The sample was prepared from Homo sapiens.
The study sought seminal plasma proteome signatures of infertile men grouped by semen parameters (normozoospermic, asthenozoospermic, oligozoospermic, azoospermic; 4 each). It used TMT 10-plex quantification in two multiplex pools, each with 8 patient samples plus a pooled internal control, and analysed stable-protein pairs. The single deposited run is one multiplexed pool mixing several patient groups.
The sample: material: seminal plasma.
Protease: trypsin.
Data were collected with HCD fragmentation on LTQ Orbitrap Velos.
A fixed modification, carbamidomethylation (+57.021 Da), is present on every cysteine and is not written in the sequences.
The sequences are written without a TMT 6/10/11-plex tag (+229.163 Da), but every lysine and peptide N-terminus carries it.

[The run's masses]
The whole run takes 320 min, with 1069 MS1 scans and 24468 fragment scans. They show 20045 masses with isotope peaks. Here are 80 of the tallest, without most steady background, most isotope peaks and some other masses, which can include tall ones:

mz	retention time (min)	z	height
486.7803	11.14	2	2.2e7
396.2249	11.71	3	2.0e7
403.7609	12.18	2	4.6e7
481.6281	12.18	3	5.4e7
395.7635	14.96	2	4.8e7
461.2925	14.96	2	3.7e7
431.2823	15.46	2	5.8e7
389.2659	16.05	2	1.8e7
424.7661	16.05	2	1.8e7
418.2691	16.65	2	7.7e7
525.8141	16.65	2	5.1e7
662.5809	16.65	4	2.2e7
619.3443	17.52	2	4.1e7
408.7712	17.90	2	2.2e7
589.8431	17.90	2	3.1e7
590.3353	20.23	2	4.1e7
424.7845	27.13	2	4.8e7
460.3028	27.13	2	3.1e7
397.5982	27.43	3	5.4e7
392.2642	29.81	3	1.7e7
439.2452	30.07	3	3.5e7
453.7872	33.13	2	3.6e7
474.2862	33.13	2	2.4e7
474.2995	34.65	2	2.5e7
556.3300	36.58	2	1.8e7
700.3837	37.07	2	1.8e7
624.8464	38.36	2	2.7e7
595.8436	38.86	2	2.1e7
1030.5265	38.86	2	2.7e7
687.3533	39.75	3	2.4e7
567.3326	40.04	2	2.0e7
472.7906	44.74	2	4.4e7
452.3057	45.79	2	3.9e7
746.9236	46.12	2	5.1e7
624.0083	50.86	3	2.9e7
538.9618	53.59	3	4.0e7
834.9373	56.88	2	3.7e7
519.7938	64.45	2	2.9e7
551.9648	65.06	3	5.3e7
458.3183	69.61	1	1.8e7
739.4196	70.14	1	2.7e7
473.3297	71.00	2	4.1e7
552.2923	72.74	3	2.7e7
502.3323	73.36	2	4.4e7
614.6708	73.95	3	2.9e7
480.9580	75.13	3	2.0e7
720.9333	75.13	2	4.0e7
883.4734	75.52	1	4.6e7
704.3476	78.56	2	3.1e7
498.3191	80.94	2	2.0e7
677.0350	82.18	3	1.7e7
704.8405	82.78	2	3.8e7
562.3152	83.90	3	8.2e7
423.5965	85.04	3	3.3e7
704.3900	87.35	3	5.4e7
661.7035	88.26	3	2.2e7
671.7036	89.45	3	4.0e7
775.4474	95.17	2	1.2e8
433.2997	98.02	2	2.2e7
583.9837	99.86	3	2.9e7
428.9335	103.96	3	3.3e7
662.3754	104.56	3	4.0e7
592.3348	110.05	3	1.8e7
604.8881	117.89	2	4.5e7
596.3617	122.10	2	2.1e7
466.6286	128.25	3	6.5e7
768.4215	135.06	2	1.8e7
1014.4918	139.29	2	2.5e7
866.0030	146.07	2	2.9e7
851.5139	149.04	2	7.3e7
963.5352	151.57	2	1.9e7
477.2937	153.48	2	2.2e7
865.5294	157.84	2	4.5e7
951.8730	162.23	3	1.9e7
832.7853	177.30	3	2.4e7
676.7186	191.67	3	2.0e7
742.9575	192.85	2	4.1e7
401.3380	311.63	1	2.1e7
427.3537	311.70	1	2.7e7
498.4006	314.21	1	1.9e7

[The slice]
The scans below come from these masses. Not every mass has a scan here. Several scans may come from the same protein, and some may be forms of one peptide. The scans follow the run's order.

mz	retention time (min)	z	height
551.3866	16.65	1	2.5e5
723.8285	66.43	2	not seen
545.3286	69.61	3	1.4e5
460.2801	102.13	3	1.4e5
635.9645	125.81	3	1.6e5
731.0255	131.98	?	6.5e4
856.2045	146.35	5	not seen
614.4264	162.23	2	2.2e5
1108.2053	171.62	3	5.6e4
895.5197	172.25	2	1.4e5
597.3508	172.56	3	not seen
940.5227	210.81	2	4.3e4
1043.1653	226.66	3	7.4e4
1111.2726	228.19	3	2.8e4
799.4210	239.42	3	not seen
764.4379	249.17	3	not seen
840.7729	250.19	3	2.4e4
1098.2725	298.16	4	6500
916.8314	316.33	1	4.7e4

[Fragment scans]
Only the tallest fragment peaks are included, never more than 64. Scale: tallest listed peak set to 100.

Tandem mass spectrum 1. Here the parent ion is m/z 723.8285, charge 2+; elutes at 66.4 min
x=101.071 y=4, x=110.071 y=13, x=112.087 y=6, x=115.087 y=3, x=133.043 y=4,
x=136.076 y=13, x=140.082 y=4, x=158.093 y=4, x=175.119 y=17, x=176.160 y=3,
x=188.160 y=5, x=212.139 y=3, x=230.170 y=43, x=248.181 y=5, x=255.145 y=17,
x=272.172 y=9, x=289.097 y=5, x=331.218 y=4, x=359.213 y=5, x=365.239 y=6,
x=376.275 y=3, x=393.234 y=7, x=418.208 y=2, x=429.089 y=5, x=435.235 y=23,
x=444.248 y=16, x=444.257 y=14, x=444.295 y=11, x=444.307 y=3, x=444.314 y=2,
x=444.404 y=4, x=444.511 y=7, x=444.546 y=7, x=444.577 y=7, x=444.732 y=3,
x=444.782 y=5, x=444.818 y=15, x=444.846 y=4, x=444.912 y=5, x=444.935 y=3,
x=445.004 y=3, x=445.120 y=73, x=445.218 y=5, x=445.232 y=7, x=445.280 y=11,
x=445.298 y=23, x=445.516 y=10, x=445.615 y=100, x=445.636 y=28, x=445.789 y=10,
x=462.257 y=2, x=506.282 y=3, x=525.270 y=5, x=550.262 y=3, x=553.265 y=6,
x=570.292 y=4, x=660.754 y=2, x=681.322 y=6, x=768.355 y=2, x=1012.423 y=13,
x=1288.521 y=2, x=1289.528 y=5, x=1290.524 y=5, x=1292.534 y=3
Best candidate: YCQSEDYPR
Reliability: 0.99
Alternative assignments: nothing close
Fragment annotation:
m/z 101.071: Q immonium
m/z 112.087: R-17 immonium
m/z 133.043: C(cam) immonium
m/z 136.076: Y immonium
m/z 158.093: y1-17
m/z 175.119: y1
m/z 230.170: intact tag
m/z 255.145: y2-17
m/z 272.172: y2
m/z 365.239: a1
m/z 393.234: b1
m/z 418.208: y3-17
m/z 435.235: y3
m/z 525.270: a2
m/z 550.262: y4
m/z 553.265: b2
m/z 681.322: b3
m/z 768.355: b4
m/z 1012.423: b6

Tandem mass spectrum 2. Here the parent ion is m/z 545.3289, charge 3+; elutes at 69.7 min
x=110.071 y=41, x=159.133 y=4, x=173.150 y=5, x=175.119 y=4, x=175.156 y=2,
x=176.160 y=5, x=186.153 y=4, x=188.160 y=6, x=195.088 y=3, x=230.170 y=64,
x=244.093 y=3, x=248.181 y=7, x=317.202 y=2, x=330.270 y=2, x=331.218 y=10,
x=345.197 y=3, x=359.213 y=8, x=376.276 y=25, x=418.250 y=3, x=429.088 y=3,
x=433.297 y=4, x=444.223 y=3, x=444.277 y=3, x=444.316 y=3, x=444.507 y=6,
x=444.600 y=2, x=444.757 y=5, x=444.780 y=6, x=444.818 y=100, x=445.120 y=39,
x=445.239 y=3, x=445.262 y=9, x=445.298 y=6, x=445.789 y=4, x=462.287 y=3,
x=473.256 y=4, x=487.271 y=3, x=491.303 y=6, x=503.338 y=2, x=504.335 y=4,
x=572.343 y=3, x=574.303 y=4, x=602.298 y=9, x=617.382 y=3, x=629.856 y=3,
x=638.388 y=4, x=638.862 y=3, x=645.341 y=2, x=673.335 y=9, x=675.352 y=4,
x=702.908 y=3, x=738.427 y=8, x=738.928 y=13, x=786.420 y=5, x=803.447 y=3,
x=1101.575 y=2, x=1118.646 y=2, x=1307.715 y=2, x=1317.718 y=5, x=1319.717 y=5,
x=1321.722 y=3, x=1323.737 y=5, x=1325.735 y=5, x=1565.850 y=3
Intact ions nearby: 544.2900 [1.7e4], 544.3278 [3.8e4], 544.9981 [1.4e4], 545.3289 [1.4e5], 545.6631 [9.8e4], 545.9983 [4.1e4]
Best candidate: ENEALKDK
Reliability: 0.99
Alternative assignments: nothing close
Fragment annotation:
m/z 230.170: intact tag
m/z 331.218: a1
m/z 359.213: b1
m/z 376.276: y1
m/z 445.262: a2
m/z 473.256: b2
m/z 491.303: y2
m/z 572.343: b6^2
m/z 574.303: a3
m/z 602.298: b3
m/z 629.856: b7^2
m/z 638.388: y7^2
m/z 645.341: a4
m/z 673.335: b4
m/z 786.420: b5

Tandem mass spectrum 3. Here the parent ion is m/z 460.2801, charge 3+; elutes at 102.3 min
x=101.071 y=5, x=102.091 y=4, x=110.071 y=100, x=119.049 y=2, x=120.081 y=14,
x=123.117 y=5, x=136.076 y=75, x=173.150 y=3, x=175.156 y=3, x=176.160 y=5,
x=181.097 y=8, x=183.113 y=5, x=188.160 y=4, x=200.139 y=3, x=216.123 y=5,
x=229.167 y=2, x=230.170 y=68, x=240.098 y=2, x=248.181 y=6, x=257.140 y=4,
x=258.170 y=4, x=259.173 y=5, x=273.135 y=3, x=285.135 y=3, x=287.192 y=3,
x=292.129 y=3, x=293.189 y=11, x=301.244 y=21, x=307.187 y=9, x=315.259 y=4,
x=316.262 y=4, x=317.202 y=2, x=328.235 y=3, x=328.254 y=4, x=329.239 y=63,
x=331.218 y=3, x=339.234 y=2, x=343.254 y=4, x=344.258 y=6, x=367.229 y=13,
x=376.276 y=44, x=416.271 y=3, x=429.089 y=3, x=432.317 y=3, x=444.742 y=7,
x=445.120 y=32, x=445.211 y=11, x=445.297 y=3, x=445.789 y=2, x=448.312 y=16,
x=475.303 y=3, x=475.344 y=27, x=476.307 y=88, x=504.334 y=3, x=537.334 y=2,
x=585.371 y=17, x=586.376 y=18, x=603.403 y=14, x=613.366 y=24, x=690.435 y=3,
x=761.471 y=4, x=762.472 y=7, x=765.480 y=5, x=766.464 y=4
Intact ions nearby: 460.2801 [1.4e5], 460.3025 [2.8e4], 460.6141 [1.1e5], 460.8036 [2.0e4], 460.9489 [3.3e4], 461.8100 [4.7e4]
Best candidate: VFHYQVK
Reliability: 0.98
Alternative assignments: nothing close
Fragment annotation:
m/z 101.071: Q immonium
m/z 110.071: H immonium
m/z 120.081: F immonium
m/z 136.076: Y immonium
m/z 230.170: intact tag
m/z 257.140: internal FH-28
m/z 285.135: internal FH
m/z 292.129: internal YQ
m/z 301.244: a1
m/z 307.187: b3^2
m/z 329.239: b1
m/z 376.276: y1
m/z 448.312: a2
m/z 475.344: y2
m/z 476.307: b2
m/z 585.371: a3
m/z 586.376: y3-17
m/z 603.403: y3
m/z 613.366: b3
m/z 766.464: y4

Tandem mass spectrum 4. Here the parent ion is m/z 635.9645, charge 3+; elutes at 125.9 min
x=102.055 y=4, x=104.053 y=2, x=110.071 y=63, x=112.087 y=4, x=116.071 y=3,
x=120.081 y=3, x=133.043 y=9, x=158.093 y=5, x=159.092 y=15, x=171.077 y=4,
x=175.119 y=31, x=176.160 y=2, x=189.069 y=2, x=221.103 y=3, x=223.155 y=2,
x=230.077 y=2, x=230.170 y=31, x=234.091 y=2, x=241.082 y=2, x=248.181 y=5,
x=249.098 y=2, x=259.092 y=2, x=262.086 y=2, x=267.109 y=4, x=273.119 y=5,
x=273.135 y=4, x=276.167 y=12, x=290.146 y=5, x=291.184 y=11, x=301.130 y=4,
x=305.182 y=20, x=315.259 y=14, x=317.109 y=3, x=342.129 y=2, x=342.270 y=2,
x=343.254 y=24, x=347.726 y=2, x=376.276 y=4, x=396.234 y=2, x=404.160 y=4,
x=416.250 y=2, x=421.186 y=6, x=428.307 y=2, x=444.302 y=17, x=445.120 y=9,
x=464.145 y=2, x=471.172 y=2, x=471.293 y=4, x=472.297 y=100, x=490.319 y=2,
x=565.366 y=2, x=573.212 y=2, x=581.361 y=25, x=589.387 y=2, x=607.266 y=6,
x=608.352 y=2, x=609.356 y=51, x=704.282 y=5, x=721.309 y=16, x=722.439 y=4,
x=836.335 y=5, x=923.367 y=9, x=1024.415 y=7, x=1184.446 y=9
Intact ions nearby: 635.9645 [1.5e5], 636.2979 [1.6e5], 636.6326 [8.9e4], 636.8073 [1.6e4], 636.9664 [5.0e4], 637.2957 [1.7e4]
Best candidate: IEHICTSDNWMDR
Reliability: 0.99
Alternative assignments: nothing close
Fragment annotation:
m/z 102.055: E immonium
m/z 104.053: M immonium
m/z 110.071: H immonium
m/z 112.087: R-17 immonium
m/z 133.043: C(cam) immonium
m/z 158.093: y1-17
m/z 159.092: W immonium
m/z 175.119: y1
m/z 230.077: internal DN
m/z 230.170: intact tag
m/z 234.091: internal CT-28
m/z 249.098: internal EH-18
m/z 262.086: internal CT
m/z 267.109: internal EH
m/z 273.119: y2-17
m/z 273.135: internal NW-28
m/z 290.146: y2
m/z 301.130: internal NW
m/z 305.182: b3^2
m/z 315.259: a1
m/z 317.109: internal SDN
m/z 343.254: b1
m/z 404.160: y3-17
m/z 421.186: y3
m/z 444.302: a2
m/z 464.145: internal CTSD
m/z 472.297: b2
m/z 581.361: a3
m/z 607.266: y4
m/z 609.356: b3
m/z 704.282: y5-17
m/z 721.309: y5
m/z 722.439: b4
m/z 836.335: y6
m/z 923.367: y7
m/z 1024.415: y8
m/z 1184.446: y9

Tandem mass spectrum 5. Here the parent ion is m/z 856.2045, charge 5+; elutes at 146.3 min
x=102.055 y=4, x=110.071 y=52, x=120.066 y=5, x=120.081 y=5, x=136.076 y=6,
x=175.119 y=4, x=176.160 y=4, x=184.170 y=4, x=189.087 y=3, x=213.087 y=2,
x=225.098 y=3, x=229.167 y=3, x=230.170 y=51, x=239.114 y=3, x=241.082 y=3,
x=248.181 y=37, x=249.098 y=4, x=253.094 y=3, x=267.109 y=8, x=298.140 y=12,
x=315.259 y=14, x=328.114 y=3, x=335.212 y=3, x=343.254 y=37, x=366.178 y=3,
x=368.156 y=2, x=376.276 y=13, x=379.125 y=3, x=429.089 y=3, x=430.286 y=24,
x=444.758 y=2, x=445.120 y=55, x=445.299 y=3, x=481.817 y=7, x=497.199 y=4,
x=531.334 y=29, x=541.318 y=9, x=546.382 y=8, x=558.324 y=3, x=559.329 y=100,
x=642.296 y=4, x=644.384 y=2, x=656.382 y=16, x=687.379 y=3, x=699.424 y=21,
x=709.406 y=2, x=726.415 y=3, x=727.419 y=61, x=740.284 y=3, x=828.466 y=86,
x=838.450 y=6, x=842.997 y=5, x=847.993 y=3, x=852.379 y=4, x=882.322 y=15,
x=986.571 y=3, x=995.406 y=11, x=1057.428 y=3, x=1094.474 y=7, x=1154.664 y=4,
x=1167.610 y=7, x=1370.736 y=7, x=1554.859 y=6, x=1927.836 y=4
Best candidate: no peptide assigned

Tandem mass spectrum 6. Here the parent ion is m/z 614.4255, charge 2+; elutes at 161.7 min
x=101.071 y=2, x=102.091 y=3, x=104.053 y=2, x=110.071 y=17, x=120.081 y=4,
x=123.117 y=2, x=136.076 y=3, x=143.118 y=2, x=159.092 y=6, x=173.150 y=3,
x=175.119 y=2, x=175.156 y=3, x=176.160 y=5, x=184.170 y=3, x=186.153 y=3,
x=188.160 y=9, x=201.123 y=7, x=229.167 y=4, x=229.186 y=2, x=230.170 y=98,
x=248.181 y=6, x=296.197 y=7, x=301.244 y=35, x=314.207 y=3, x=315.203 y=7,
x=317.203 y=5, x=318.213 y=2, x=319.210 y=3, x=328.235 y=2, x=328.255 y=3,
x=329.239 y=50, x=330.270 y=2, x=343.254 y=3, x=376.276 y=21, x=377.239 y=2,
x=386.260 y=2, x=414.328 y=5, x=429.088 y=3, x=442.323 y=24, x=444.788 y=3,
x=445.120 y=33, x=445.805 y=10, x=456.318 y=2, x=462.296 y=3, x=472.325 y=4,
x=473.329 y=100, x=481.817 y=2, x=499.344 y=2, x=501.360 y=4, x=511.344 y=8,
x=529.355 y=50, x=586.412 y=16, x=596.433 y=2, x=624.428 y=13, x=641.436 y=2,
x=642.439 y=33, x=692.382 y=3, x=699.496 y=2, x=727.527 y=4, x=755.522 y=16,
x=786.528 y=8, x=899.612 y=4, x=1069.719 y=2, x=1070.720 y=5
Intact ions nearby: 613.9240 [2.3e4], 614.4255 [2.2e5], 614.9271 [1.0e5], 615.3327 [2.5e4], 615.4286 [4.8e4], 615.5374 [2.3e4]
Best candidate: VISLLPK
Reliability: 0.99
Alternative assignments: nothing close
Fragment annotation:
m/z 201.123: internal IS
m/z 230.170: intact tag
m/z 296.197: internal ISL-18
m/z 301.244: a1
m/z 314.207: internal ISL
m/z 329.239: b1
m/z 376.276: y1
m/z 414.328: a2
m/z 442.323: b2
m/z 473.329: y2
m/z 501.360: a3
m/z 511.344: b3-18
m/z 529.355: b3
m/z 586.412: y3
m/z 624.428: b4-18
m/z 642.439: b4
m/z 699.496: y4
m/z 727.527: a5
m/z 755.522: b5
m/z 786.528: y5
m/z 899.612: y6

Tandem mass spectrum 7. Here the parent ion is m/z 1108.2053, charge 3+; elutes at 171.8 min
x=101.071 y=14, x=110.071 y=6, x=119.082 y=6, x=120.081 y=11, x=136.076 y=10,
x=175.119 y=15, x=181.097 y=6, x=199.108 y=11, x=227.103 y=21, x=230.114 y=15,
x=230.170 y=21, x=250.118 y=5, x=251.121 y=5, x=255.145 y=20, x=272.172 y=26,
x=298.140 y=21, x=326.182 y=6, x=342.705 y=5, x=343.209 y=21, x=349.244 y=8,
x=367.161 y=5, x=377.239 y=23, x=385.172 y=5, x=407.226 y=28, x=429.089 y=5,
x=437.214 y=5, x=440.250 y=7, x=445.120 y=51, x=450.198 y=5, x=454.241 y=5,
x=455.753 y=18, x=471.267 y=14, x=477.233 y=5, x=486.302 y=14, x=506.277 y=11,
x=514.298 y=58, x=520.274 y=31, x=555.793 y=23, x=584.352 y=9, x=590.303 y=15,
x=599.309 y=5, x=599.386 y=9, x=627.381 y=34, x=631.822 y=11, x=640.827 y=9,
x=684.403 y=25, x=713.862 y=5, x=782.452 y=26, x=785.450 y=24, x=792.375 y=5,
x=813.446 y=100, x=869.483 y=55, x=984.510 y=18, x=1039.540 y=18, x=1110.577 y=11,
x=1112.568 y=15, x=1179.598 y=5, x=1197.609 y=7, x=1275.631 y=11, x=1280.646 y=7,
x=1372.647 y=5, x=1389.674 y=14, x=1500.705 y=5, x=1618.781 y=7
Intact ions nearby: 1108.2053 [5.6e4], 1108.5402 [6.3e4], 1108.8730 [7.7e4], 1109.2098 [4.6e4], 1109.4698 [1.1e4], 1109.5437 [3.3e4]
Best candidate: FHLGEPEASTQFMTQNYQDSPTLQAPR
Reliability: 0.99
Alternative assignments: nothing close
Fragment annotation:
m/z 101.071: Q immonium
m/z 110.071: H immonium
m/z 120.081: F immonium
m/z 136.076: Y immonium
m/z 175.119: y1
m/z 181.097: internal PT-18
m/z 199.108: internal PT
m/z 227.103: internal EP
m/z 230.114: internal TQ
m/z 230.170: intact tag
m/z 255.145: y2-17
m/z 272.172: y2
m/z 298.140: internal PEA
m/z 326.182: y3-17
m/z 342.705: b4^2
m/z 343.209: y3
m/z 349.244: a1
m/z 377.239: b1
m/z 385.172: internal PEAS
m/z 407.226: b5^2
m/z 437.214: internal HLGE
m/z 440.250: internal PTLQ
m/z 454.241: y4-17
m/z 455.753: b6^2
m/z 471.267: y4
m/z 486.302: a2
m/z 514.298: b2
m/z 520.274: b7^2
m/z 555.793: b8^2
m/z 584.352: y5
m/z 590.303: b9-18^2
m/z 599.309: b9^2
m/z 599.386: a3
m/z 627.381: b3
m/z 640.827: b10-18^2
m/z 684.403: b4
m/z 713.862: b11^2
m/z 782.452: y7
m/z 785.450: a5
m/z 813.446: b5
m/z 869.483: y8
m/z 984.510: y9
m/z 1039.540: b7
m/z 1110.577: b8
m/z 1112.568: y10
m/z 1179.598: b9-18
m/z 1197.609: b9
m/z 1275.631: y11
m/z 1280.646: b10-18
m/z 1372.647: y12-17
m/z 1389.674: y12
m/z 1500.705: y13-17
m/z 1618.781: y14

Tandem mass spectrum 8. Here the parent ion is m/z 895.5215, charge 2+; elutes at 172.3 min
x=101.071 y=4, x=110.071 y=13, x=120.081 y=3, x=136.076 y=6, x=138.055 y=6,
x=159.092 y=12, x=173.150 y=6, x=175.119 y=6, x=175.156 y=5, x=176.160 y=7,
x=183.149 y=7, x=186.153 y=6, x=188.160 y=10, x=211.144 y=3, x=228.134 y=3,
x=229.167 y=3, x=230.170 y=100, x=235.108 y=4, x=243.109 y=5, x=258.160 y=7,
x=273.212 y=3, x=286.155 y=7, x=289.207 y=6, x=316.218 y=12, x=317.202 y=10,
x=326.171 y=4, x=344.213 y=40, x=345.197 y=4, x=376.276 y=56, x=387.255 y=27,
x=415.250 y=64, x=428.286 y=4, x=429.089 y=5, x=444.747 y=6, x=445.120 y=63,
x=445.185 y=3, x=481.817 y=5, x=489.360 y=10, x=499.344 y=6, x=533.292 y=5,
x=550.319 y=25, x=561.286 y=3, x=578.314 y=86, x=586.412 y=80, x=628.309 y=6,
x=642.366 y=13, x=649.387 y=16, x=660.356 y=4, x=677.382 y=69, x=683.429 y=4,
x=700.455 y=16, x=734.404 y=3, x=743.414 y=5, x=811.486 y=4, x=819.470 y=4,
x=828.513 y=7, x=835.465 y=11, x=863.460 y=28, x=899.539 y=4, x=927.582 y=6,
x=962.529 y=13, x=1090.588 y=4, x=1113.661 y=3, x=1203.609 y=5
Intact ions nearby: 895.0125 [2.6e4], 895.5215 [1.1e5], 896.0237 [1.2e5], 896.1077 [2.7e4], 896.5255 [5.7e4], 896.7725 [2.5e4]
Best candidate: NAYVWVQNPLK
Reliability: 0.99
Alternative assignments: nothing close
Fragment annotation:
m/z 101.071: Q immonium
m/z 136.076: Y immonium
m/z 159.092: W immonium
m/z 183.149: internal PL-28
m/z 211.144: internal PL
m/z 228.134: internal VQ
m/z 230.170: intact tag
m/z 235.108: internal AY
m/z 243.109: internal QN
m/z 258.160: internal VW-28
m/z 286.155: internal VW
m/z 316.218: a1
m/z 344.213: b1
m/z 376.276: y1
m/z 387.255: a2
m/z 415.250: b2
m/z 489.360: y2
m/z 550.319: a3
m/z 561.286: b3-17
m/z 578.314: b3
m/z 586.412: y3
m/z 649.387: a4
m/z 660.356: b4-17
m/z 677.382: b4
m/z 683.429: y4-17
m/z 700.455: y4
m/z 811.486: y5-17
m/z 828.513: y5
m/z 835.465: a5
m/z 863.460: b5
m/z 927.582: y6
m/z 962.529: b6
m/z 1090.588: b7
m/z 1113.661: y7

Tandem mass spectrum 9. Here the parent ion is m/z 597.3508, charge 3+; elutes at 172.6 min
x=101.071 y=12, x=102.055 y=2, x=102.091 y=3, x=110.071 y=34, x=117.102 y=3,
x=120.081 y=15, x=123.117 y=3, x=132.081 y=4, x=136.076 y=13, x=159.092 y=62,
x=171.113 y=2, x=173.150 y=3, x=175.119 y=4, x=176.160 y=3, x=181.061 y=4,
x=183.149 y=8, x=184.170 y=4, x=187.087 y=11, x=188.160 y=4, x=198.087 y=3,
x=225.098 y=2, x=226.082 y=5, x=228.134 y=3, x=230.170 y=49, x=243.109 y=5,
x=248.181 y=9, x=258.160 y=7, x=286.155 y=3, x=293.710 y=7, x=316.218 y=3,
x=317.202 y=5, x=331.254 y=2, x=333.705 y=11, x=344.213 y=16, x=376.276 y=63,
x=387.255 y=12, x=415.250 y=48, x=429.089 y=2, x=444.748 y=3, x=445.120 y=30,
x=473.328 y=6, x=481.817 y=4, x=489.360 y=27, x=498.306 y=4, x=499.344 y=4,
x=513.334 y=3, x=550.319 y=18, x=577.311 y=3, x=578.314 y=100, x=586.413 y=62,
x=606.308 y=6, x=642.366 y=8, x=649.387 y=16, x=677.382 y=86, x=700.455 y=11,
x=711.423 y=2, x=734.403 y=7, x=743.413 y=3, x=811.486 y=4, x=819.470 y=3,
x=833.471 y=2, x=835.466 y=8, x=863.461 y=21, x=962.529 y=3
The same neutral mass as scan 8, at another charge and at about the same time. Shared peaks include that scan's b3, b4, b5, b6, y1, y2, y3 and y4.
Best candidate: NAYVWVQNPLK
Reliability: 0.99
Alternative assignments: nothing close
Fragment annotation:
m/z 101.071: Q immonium
m/z 136.076: Y immonium
m/z 159.092: W immonium
m/z 228.134: internal VQ
m/z 230.170: intact tag
m/z 243.109: internal QN
m/z 258.160: internal VW-28
m/z 286.155: internal VW
m/z 293.710: y3^2
m/z 316.218: a1
m/z 344.213: b1
m/z 376.276: y1
m/z 387.255: a2
m/z 415.250: b2
m/z 489.360: y2
m/z 550.319: a3
m/z 578.314: b3
m/z 586.413: y3
m/z 649.387: a4
m/z 677.382: b4
m/z 700.455: y4
m/z 811.486: y5-17
m/z 835.466: a5
m/z 863.461: b5
m/z 962.529: b6

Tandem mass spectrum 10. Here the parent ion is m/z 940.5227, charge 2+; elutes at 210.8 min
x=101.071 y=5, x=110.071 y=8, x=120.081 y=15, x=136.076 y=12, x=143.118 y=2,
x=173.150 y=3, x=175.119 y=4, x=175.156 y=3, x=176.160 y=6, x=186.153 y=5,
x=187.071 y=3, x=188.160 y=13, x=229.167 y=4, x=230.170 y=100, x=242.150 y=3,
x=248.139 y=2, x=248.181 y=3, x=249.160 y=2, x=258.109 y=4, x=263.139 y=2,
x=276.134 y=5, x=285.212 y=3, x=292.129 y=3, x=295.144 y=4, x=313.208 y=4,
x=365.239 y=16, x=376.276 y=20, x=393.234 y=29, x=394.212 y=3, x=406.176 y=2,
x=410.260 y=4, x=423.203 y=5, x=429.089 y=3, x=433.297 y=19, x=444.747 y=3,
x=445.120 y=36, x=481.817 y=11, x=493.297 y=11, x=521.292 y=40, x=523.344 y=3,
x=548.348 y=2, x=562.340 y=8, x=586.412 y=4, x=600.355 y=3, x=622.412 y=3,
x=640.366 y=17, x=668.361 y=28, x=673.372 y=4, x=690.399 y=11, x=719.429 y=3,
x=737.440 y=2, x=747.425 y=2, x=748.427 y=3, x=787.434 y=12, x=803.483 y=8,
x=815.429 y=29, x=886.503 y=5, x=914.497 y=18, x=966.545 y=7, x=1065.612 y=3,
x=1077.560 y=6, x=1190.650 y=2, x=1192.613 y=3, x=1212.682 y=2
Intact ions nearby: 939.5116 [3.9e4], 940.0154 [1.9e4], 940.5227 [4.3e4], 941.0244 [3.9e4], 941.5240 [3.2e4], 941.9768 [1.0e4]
Best candidate: YQFFVYLQEGK
Reliability: 0.99
Alternative assignments: nothing close
Fragment annotation:
m/z 101.071: Q immonium
m/z 120.081: F immonium
m/z 136.076: Y immonium
m/z 187.071: internal EG
m/z 230.170: intact tag
m/z 242.150: internal LQ
m/z 248.139: internal QF-28
m/z 258.109: internal QE
m/z 263.139: internal VY
m/z 276.134: internal QF
m/z 295.144: internal FF
m/z 365.239: a1
m/z 376.276: y1
m/z 393.234: b1
m/z 394.212: internal FFV
m/z 423.203: internal QFF
m/z 433.297: y2
m/z 493.297: a2
m/z 521.292: b2
m/z 562.340: y3
m/z 640.366: a3
m/z 668.361: b3
m/z 673.372: y4-17
m/z 690.399: y4
m/z 787.434: a4
m/z 803.483: y5
m/z 815.429: b4
m/z 886.503: a5
m/z 914.497: b5
m/z 966.545: y6
m/z 1065.612: y7
m/z 1077.560: b6
m/z 1190.650: b7
m/z 1212.682: y8

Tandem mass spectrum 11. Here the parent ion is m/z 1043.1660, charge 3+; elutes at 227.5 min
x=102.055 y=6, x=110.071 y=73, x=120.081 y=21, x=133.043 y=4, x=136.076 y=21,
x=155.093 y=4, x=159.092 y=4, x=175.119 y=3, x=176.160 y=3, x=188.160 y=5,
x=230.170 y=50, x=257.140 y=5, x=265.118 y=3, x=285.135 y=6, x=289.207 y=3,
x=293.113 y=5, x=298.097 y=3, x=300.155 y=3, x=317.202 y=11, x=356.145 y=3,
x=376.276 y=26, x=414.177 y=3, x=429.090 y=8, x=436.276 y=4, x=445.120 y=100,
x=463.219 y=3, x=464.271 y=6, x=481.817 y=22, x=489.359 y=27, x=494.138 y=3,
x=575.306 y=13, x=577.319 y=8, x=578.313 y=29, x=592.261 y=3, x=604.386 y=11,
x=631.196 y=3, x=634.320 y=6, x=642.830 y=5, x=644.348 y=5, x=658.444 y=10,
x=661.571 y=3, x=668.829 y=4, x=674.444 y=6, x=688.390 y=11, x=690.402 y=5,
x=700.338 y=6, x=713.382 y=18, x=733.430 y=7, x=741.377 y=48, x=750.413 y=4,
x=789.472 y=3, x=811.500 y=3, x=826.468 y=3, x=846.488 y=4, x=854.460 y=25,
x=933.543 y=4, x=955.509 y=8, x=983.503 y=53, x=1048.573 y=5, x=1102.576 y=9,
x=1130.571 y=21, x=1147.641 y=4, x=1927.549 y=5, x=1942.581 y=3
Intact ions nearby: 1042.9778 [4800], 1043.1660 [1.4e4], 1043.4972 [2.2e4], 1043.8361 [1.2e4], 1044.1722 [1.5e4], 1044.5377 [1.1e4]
Best candidate: SFNYIEFHCSMDGYVDSIEDLK
Reliability: 0.99
Alternative assignments: nothing close
Fragment annotation:
m/z 102.055: E immonium
m/z 110.071: H immonium
m/z 120.081: F immonium
m/z 133.043: C(cam) immonium
m/z 136.076: Y immonium
m/z 230.170: intact tag
m/z 257.140: internal FH-28
m/z 285.135: internal FH
m/z 289.207: a1
m/z 298.097: internal HC
m/z 317.202: b1
m/z 376.276: y1
m/z 414.177: internal EFH
m/z 436.276: a2
m/z 464.271: b2
m/z 489.359: y2
m/z 494.138: internal CSMD
m/z 578.313: b3
m/z 604.386: y3
m/z 634.320: b8^2
m/z 713.382: a4
m/z 733.430: y4
m/z 741.377: b4
m/z 826.468: a5
m/z 854.460: b5
m/z 933.543: y6
m/z 955.509: a6
m/z 983.503: b6
m/z 1048.573: y7
m/z 1102.576: a7
m/z 1130.571: b7
m/z 1147.641: y8

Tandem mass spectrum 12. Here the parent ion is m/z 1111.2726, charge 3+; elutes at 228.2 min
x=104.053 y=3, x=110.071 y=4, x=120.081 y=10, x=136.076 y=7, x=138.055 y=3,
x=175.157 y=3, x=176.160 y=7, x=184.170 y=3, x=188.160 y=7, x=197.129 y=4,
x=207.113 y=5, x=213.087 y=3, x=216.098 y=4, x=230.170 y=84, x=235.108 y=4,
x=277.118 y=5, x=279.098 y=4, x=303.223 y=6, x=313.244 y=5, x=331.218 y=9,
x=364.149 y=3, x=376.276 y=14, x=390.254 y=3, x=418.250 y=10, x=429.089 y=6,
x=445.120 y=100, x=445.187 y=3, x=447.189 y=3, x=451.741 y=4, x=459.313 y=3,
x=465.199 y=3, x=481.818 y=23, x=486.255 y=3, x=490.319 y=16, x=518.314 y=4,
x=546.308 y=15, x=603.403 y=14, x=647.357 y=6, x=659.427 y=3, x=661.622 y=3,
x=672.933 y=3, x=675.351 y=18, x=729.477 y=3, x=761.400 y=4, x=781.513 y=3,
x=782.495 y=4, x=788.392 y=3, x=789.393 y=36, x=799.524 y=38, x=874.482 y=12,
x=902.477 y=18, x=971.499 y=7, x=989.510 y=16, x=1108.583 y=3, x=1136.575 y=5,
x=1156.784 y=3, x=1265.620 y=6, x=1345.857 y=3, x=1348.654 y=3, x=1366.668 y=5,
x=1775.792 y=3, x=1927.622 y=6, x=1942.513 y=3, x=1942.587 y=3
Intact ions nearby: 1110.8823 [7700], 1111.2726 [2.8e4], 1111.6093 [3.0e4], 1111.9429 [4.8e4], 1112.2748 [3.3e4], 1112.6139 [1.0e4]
Best candidate: TSQENISFETMYDVLSTKPVLNK
Reliability: 0.99
Alternative assignments: nothing close
Fragment annotation:
m/z 104.053: M immonium
m/z 120.081: F immonium
m/z 136.076: Y immonium
m/z 197.129: internal PV
m/z 207.113: internal SF-28
m/z 216.098: internal SQ
m/z 230.170: intact tag
m/z 235.108: internal SF
m/z 277.118: internal FE
m/z 279.098: internal YD
m/z 303.223: a1
m/z 331.218: b1
m/z 364.149: internal SFE
m/z 376.276: y1
m/z 390.254: a2
m/z 418.250: b2
m/z 459.313: internal TK
m/z 465.199: internal SFET
m/z 490.319: y2
m/z 518.314: a3
m/z 546.308: b3
m/z 603.403: y3
m/z 647.357: a4
m/z 659.427: internal LSTK
m/z 672.933: y8^2
m/z 675.351: b4
m/z 729.477: y9^2
m/z 761.400: a5
m/z 782.495: y5-17
m/z 789.393: b5
m/z 799.524: y5
m/z 874.482: a6
m/z 902.477: b6
m/z 971.499: b7-18
m/z 989.510: b7
m/z 1108.583: a8
m/z 1136.575: b8
m/z 1156.784: y6
m/z 1265.620: b9
m/z 1348.654: b10-18
m/z 1366.668: b10
m/z 1775.792: b13

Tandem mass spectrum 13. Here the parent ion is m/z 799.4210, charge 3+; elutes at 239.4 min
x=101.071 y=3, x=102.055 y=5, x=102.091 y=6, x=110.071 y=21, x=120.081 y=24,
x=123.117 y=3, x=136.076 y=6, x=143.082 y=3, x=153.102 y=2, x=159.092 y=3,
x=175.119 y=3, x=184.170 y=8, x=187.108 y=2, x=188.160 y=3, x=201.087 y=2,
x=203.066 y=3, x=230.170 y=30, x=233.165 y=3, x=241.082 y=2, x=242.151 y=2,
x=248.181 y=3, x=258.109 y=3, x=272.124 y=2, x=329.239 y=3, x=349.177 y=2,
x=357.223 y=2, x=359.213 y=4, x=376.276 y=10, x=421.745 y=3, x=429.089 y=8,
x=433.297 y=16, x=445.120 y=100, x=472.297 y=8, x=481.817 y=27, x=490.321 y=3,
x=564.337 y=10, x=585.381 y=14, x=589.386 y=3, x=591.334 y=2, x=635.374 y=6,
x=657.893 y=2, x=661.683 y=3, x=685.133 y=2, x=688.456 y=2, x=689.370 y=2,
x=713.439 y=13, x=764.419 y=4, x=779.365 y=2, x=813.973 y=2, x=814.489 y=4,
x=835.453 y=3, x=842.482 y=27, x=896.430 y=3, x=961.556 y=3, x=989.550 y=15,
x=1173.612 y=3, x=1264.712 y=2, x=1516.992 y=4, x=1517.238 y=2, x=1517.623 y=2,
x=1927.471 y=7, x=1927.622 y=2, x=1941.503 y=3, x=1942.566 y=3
Best candidate: ELLQEFIDSDAAAEAMGK
Reliability: 0.99
Alternative assignments: nothing close
Fragment annotation:
m/z 101.071: Q immonium
m/z 102.055: E immonium
m/z 120.081: F immonium
m/z 230.170: intact tag
m/z 258.109: internal DAA
m/z 272.124: internal AAE
m/z 359.213: b1
m/z 376.276: y1
m/z 433.297: y2
m/z 472.297: b2
m/z 564.337: y3
m/z 585.381: b3
m/z 635.374: y4
m/z 713.439: b4
m/z 764.419: y5
m/z 814.489: a5
m/z 835.453: y6
m/z 842.482: b5
m/z 961.556: a6
m/z 989.550: b6

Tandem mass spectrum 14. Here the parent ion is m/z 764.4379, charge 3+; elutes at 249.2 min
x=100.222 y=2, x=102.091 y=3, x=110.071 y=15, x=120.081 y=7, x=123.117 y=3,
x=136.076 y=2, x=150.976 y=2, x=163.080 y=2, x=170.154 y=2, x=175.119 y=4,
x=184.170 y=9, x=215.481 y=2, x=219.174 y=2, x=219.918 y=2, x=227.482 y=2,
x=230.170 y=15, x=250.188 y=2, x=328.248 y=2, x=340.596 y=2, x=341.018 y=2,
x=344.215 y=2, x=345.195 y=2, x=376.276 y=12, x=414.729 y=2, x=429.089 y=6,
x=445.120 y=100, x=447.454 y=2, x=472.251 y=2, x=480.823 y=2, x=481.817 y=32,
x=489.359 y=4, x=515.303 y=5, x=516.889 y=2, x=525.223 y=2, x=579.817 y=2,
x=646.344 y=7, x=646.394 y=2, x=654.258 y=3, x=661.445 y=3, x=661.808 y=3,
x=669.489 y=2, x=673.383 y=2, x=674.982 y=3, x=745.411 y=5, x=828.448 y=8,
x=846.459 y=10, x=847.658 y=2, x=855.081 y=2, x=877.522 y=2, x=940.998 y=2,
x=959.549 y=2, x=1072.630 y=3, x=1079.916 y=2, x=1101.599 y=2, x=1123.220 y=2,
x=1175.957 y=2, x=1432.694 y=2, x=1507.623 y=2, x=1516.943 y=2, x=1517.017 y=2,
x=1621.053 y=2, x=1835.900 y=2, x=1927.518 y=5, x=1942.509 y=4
Best candidate: DLGMVTILVQDTDTALK
Reliability: 0.99
Alternative assignments: nothing close
Fragment annotation:
m/z 230.170: intact tag
m/z 345.195: b1
m/z 376.276: y1
m/z 489.359: y2
m/z 515.303: b3
m/z 646.344: b4
m/z 661.445: y4
m/z 745.411: b5
m/z 828.448: b6-18
m/z 846.459: b6
m/z 877.522: y6
m/z 959.549: b7
m/z 1072.630: b8

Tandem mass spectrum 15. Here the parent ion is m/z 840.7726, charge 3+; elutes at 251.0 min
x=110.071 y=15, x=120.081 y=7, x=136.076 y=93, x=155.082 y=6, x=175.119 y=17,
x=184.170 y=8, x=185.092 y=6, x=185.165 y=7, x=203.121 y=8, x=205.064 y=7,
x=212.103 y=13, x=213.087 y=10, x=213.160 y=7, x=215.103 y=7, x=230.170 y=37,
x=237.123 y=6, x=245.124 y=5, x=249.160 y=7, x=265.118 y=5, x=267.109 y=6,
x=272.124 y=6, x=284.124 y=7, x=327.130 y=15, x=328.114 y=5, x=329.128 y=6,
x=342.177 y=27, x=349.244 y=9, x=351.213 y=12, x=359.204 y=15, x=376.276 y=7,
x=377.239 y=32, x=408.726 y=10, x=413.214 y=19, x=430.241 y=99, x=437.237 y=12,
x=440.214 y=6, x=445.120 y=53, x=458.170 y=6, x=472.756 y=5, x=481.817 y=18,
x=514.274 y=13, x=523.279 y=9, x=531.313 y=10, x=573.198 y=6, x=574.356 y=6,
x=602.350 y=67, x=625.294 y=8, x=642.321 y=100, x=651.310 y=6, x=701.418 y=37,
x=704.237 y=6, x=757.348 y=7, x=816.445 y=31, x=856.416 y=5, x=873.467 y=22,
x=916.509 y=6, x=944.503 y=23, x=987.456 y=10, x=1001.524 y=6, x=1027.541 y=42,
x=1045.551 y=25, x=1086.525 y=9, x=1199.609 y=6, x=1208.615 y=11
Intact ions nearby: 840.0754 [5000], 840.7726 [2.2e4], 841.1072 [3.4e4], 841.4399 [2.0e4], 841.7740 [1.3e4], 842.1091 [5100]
Best candidate: FPGAVDGATYILVMVDPDAPSR
Reliability: 0.99
Alternative assignments: nothing close
Fragment annotation:
m/z 120.081: F immonium
m/z 136.076: Y immonium
m/z 155.082: internal PG
m/z 175.119: y1
m/z 185.092: internal PS
m/z 185.165: internal LV-28
m/z 213.087: internal DP
m/z 213.160: internal LV
m/z 215.103: internal VD
m/z 230.170: intact tag
m/z 237.123: internal TY-28
m/z 245.124: y2-17
m/z 265.118: internal TY
m/z 272.124: internal VDG
m/z 284.124: internal PDA
m/z 328.114: internal DPD
m/z 342.177: y3-17
m/z 349.244: a1
m/z 359.204: y3
m/z 377.239: b1
m/z 413.214: y4-17
m/z 430.241: y4
m/z 440.214: internal PGAVD
m/z 531.313: b3
m/z 574.356: a4
m/z 602.350: b4
m/z 625.294: y6-17
m/z 642.321: y6
m/z 701.418: b5
m/z 757.348: y7
m/z 816.445: b6
m/z 856.416: y8
m/z 873.467: b7
m/z 916.509: a8
m/z 944.503: b8
m/z 987.456: y9
m/z 1027.541: b9-18
m/z 1045.551: b9
m/z 1086.525: y10
m/z 1199.609: y11
m/z 1208.615: b10

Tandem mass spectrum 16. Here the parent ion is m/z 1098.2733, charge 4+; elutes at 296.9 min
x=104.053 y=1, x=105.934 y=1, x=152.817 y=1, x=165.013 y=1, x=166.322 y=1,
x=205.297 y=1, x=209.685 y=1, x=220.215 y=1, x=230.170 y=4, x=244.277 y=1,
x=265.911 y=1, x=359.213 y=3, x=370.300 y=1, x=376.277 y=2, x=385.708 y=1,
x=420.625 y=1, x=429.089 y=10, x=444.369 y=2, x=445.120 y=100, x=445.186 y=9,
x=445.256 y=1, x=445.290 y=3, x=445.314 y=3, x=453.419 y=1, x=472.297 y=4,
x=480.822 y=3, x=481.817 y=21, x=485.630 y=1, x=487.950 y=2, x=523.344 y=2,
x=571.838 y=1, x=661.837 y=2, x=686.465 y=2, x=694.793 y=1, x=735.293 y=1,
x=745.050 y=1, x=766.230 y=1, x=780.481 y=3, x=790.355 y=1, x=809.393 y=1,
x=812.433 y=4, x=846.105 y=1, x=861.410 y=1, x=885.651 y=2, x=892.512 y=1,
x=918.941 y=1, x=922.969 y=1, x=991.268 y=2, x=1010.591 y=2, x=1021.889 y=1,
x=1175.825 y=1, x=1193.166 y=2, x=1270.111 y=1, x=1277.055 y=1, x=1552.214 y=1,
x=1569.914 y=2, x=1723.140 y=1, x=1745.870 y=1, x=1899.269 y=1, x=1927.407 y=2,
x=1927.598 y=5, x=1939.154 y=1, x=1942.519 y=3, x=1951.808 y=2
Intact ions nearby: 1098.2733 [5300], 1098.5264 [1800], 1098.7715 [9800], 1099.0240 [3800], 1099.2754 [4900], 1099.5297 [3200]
Best candidate: no reliable match

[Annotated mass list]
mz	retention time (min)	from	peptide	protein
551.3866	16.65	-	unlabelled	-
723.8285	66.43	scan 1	YCQSEDYPR	ELSPBP1
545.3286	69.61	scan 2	ENEALKDK	EDDM3B
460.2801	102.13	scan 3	VFHYQVK	LPL
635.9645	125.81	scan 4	IEHICTSDNWMDR	EDDM3B
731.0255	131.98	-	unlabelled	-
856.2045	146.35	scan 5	unlabelled	-
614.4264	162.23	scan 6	VISLLPK	PEBP4
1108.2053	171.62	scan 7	FHLGEPEASTQFMTQNYQDSPTLQAPR	PEBP4
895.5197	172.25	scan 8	NAYVWVQNPLK	EDDM3B
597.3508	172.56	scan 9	NAYVWVQNPLK	EDDM3B
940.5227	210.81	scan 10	YQFFVYLQEGK	PEBP4
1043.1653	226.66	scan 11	SFNYIEFHCSMDGYVDSIEDLK	EDDM3B
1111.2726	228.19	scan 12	TSQENISFETMYDVLSTKPVLNK	ASAH1
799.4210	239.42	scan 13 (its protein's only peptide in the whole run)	ELLQEFIDSDAAAEAMGK	SCGB2A1 (rests on one peptide)
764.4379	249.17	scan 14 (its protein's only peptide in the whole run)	DLGMVTILVQDTDTALK	EPHX2 (rests on one peptide)
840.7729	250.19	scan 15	FPGAVDGATYILVMVDPDAPSR	PEBP4
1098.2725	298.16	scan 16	unlabelled	-
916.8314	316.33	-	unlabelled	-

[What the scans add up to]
- Scans 2, 4, 8, 9 and 11: 4 peptides of Epididymal secretory protein E3-beta (EDDM3B, P56851). These scans cover residues 56-63, 76-88, 91-101 and 119-140 of its 147 residues.
- Scans 6, 7, 10 and 15: 4 peptides of Phosphatidylethanolamine-binding protein 4 (PEBP4, Q96S96). These scans cover residues 81-102, 150-167 and 184-210 of its 227 residues.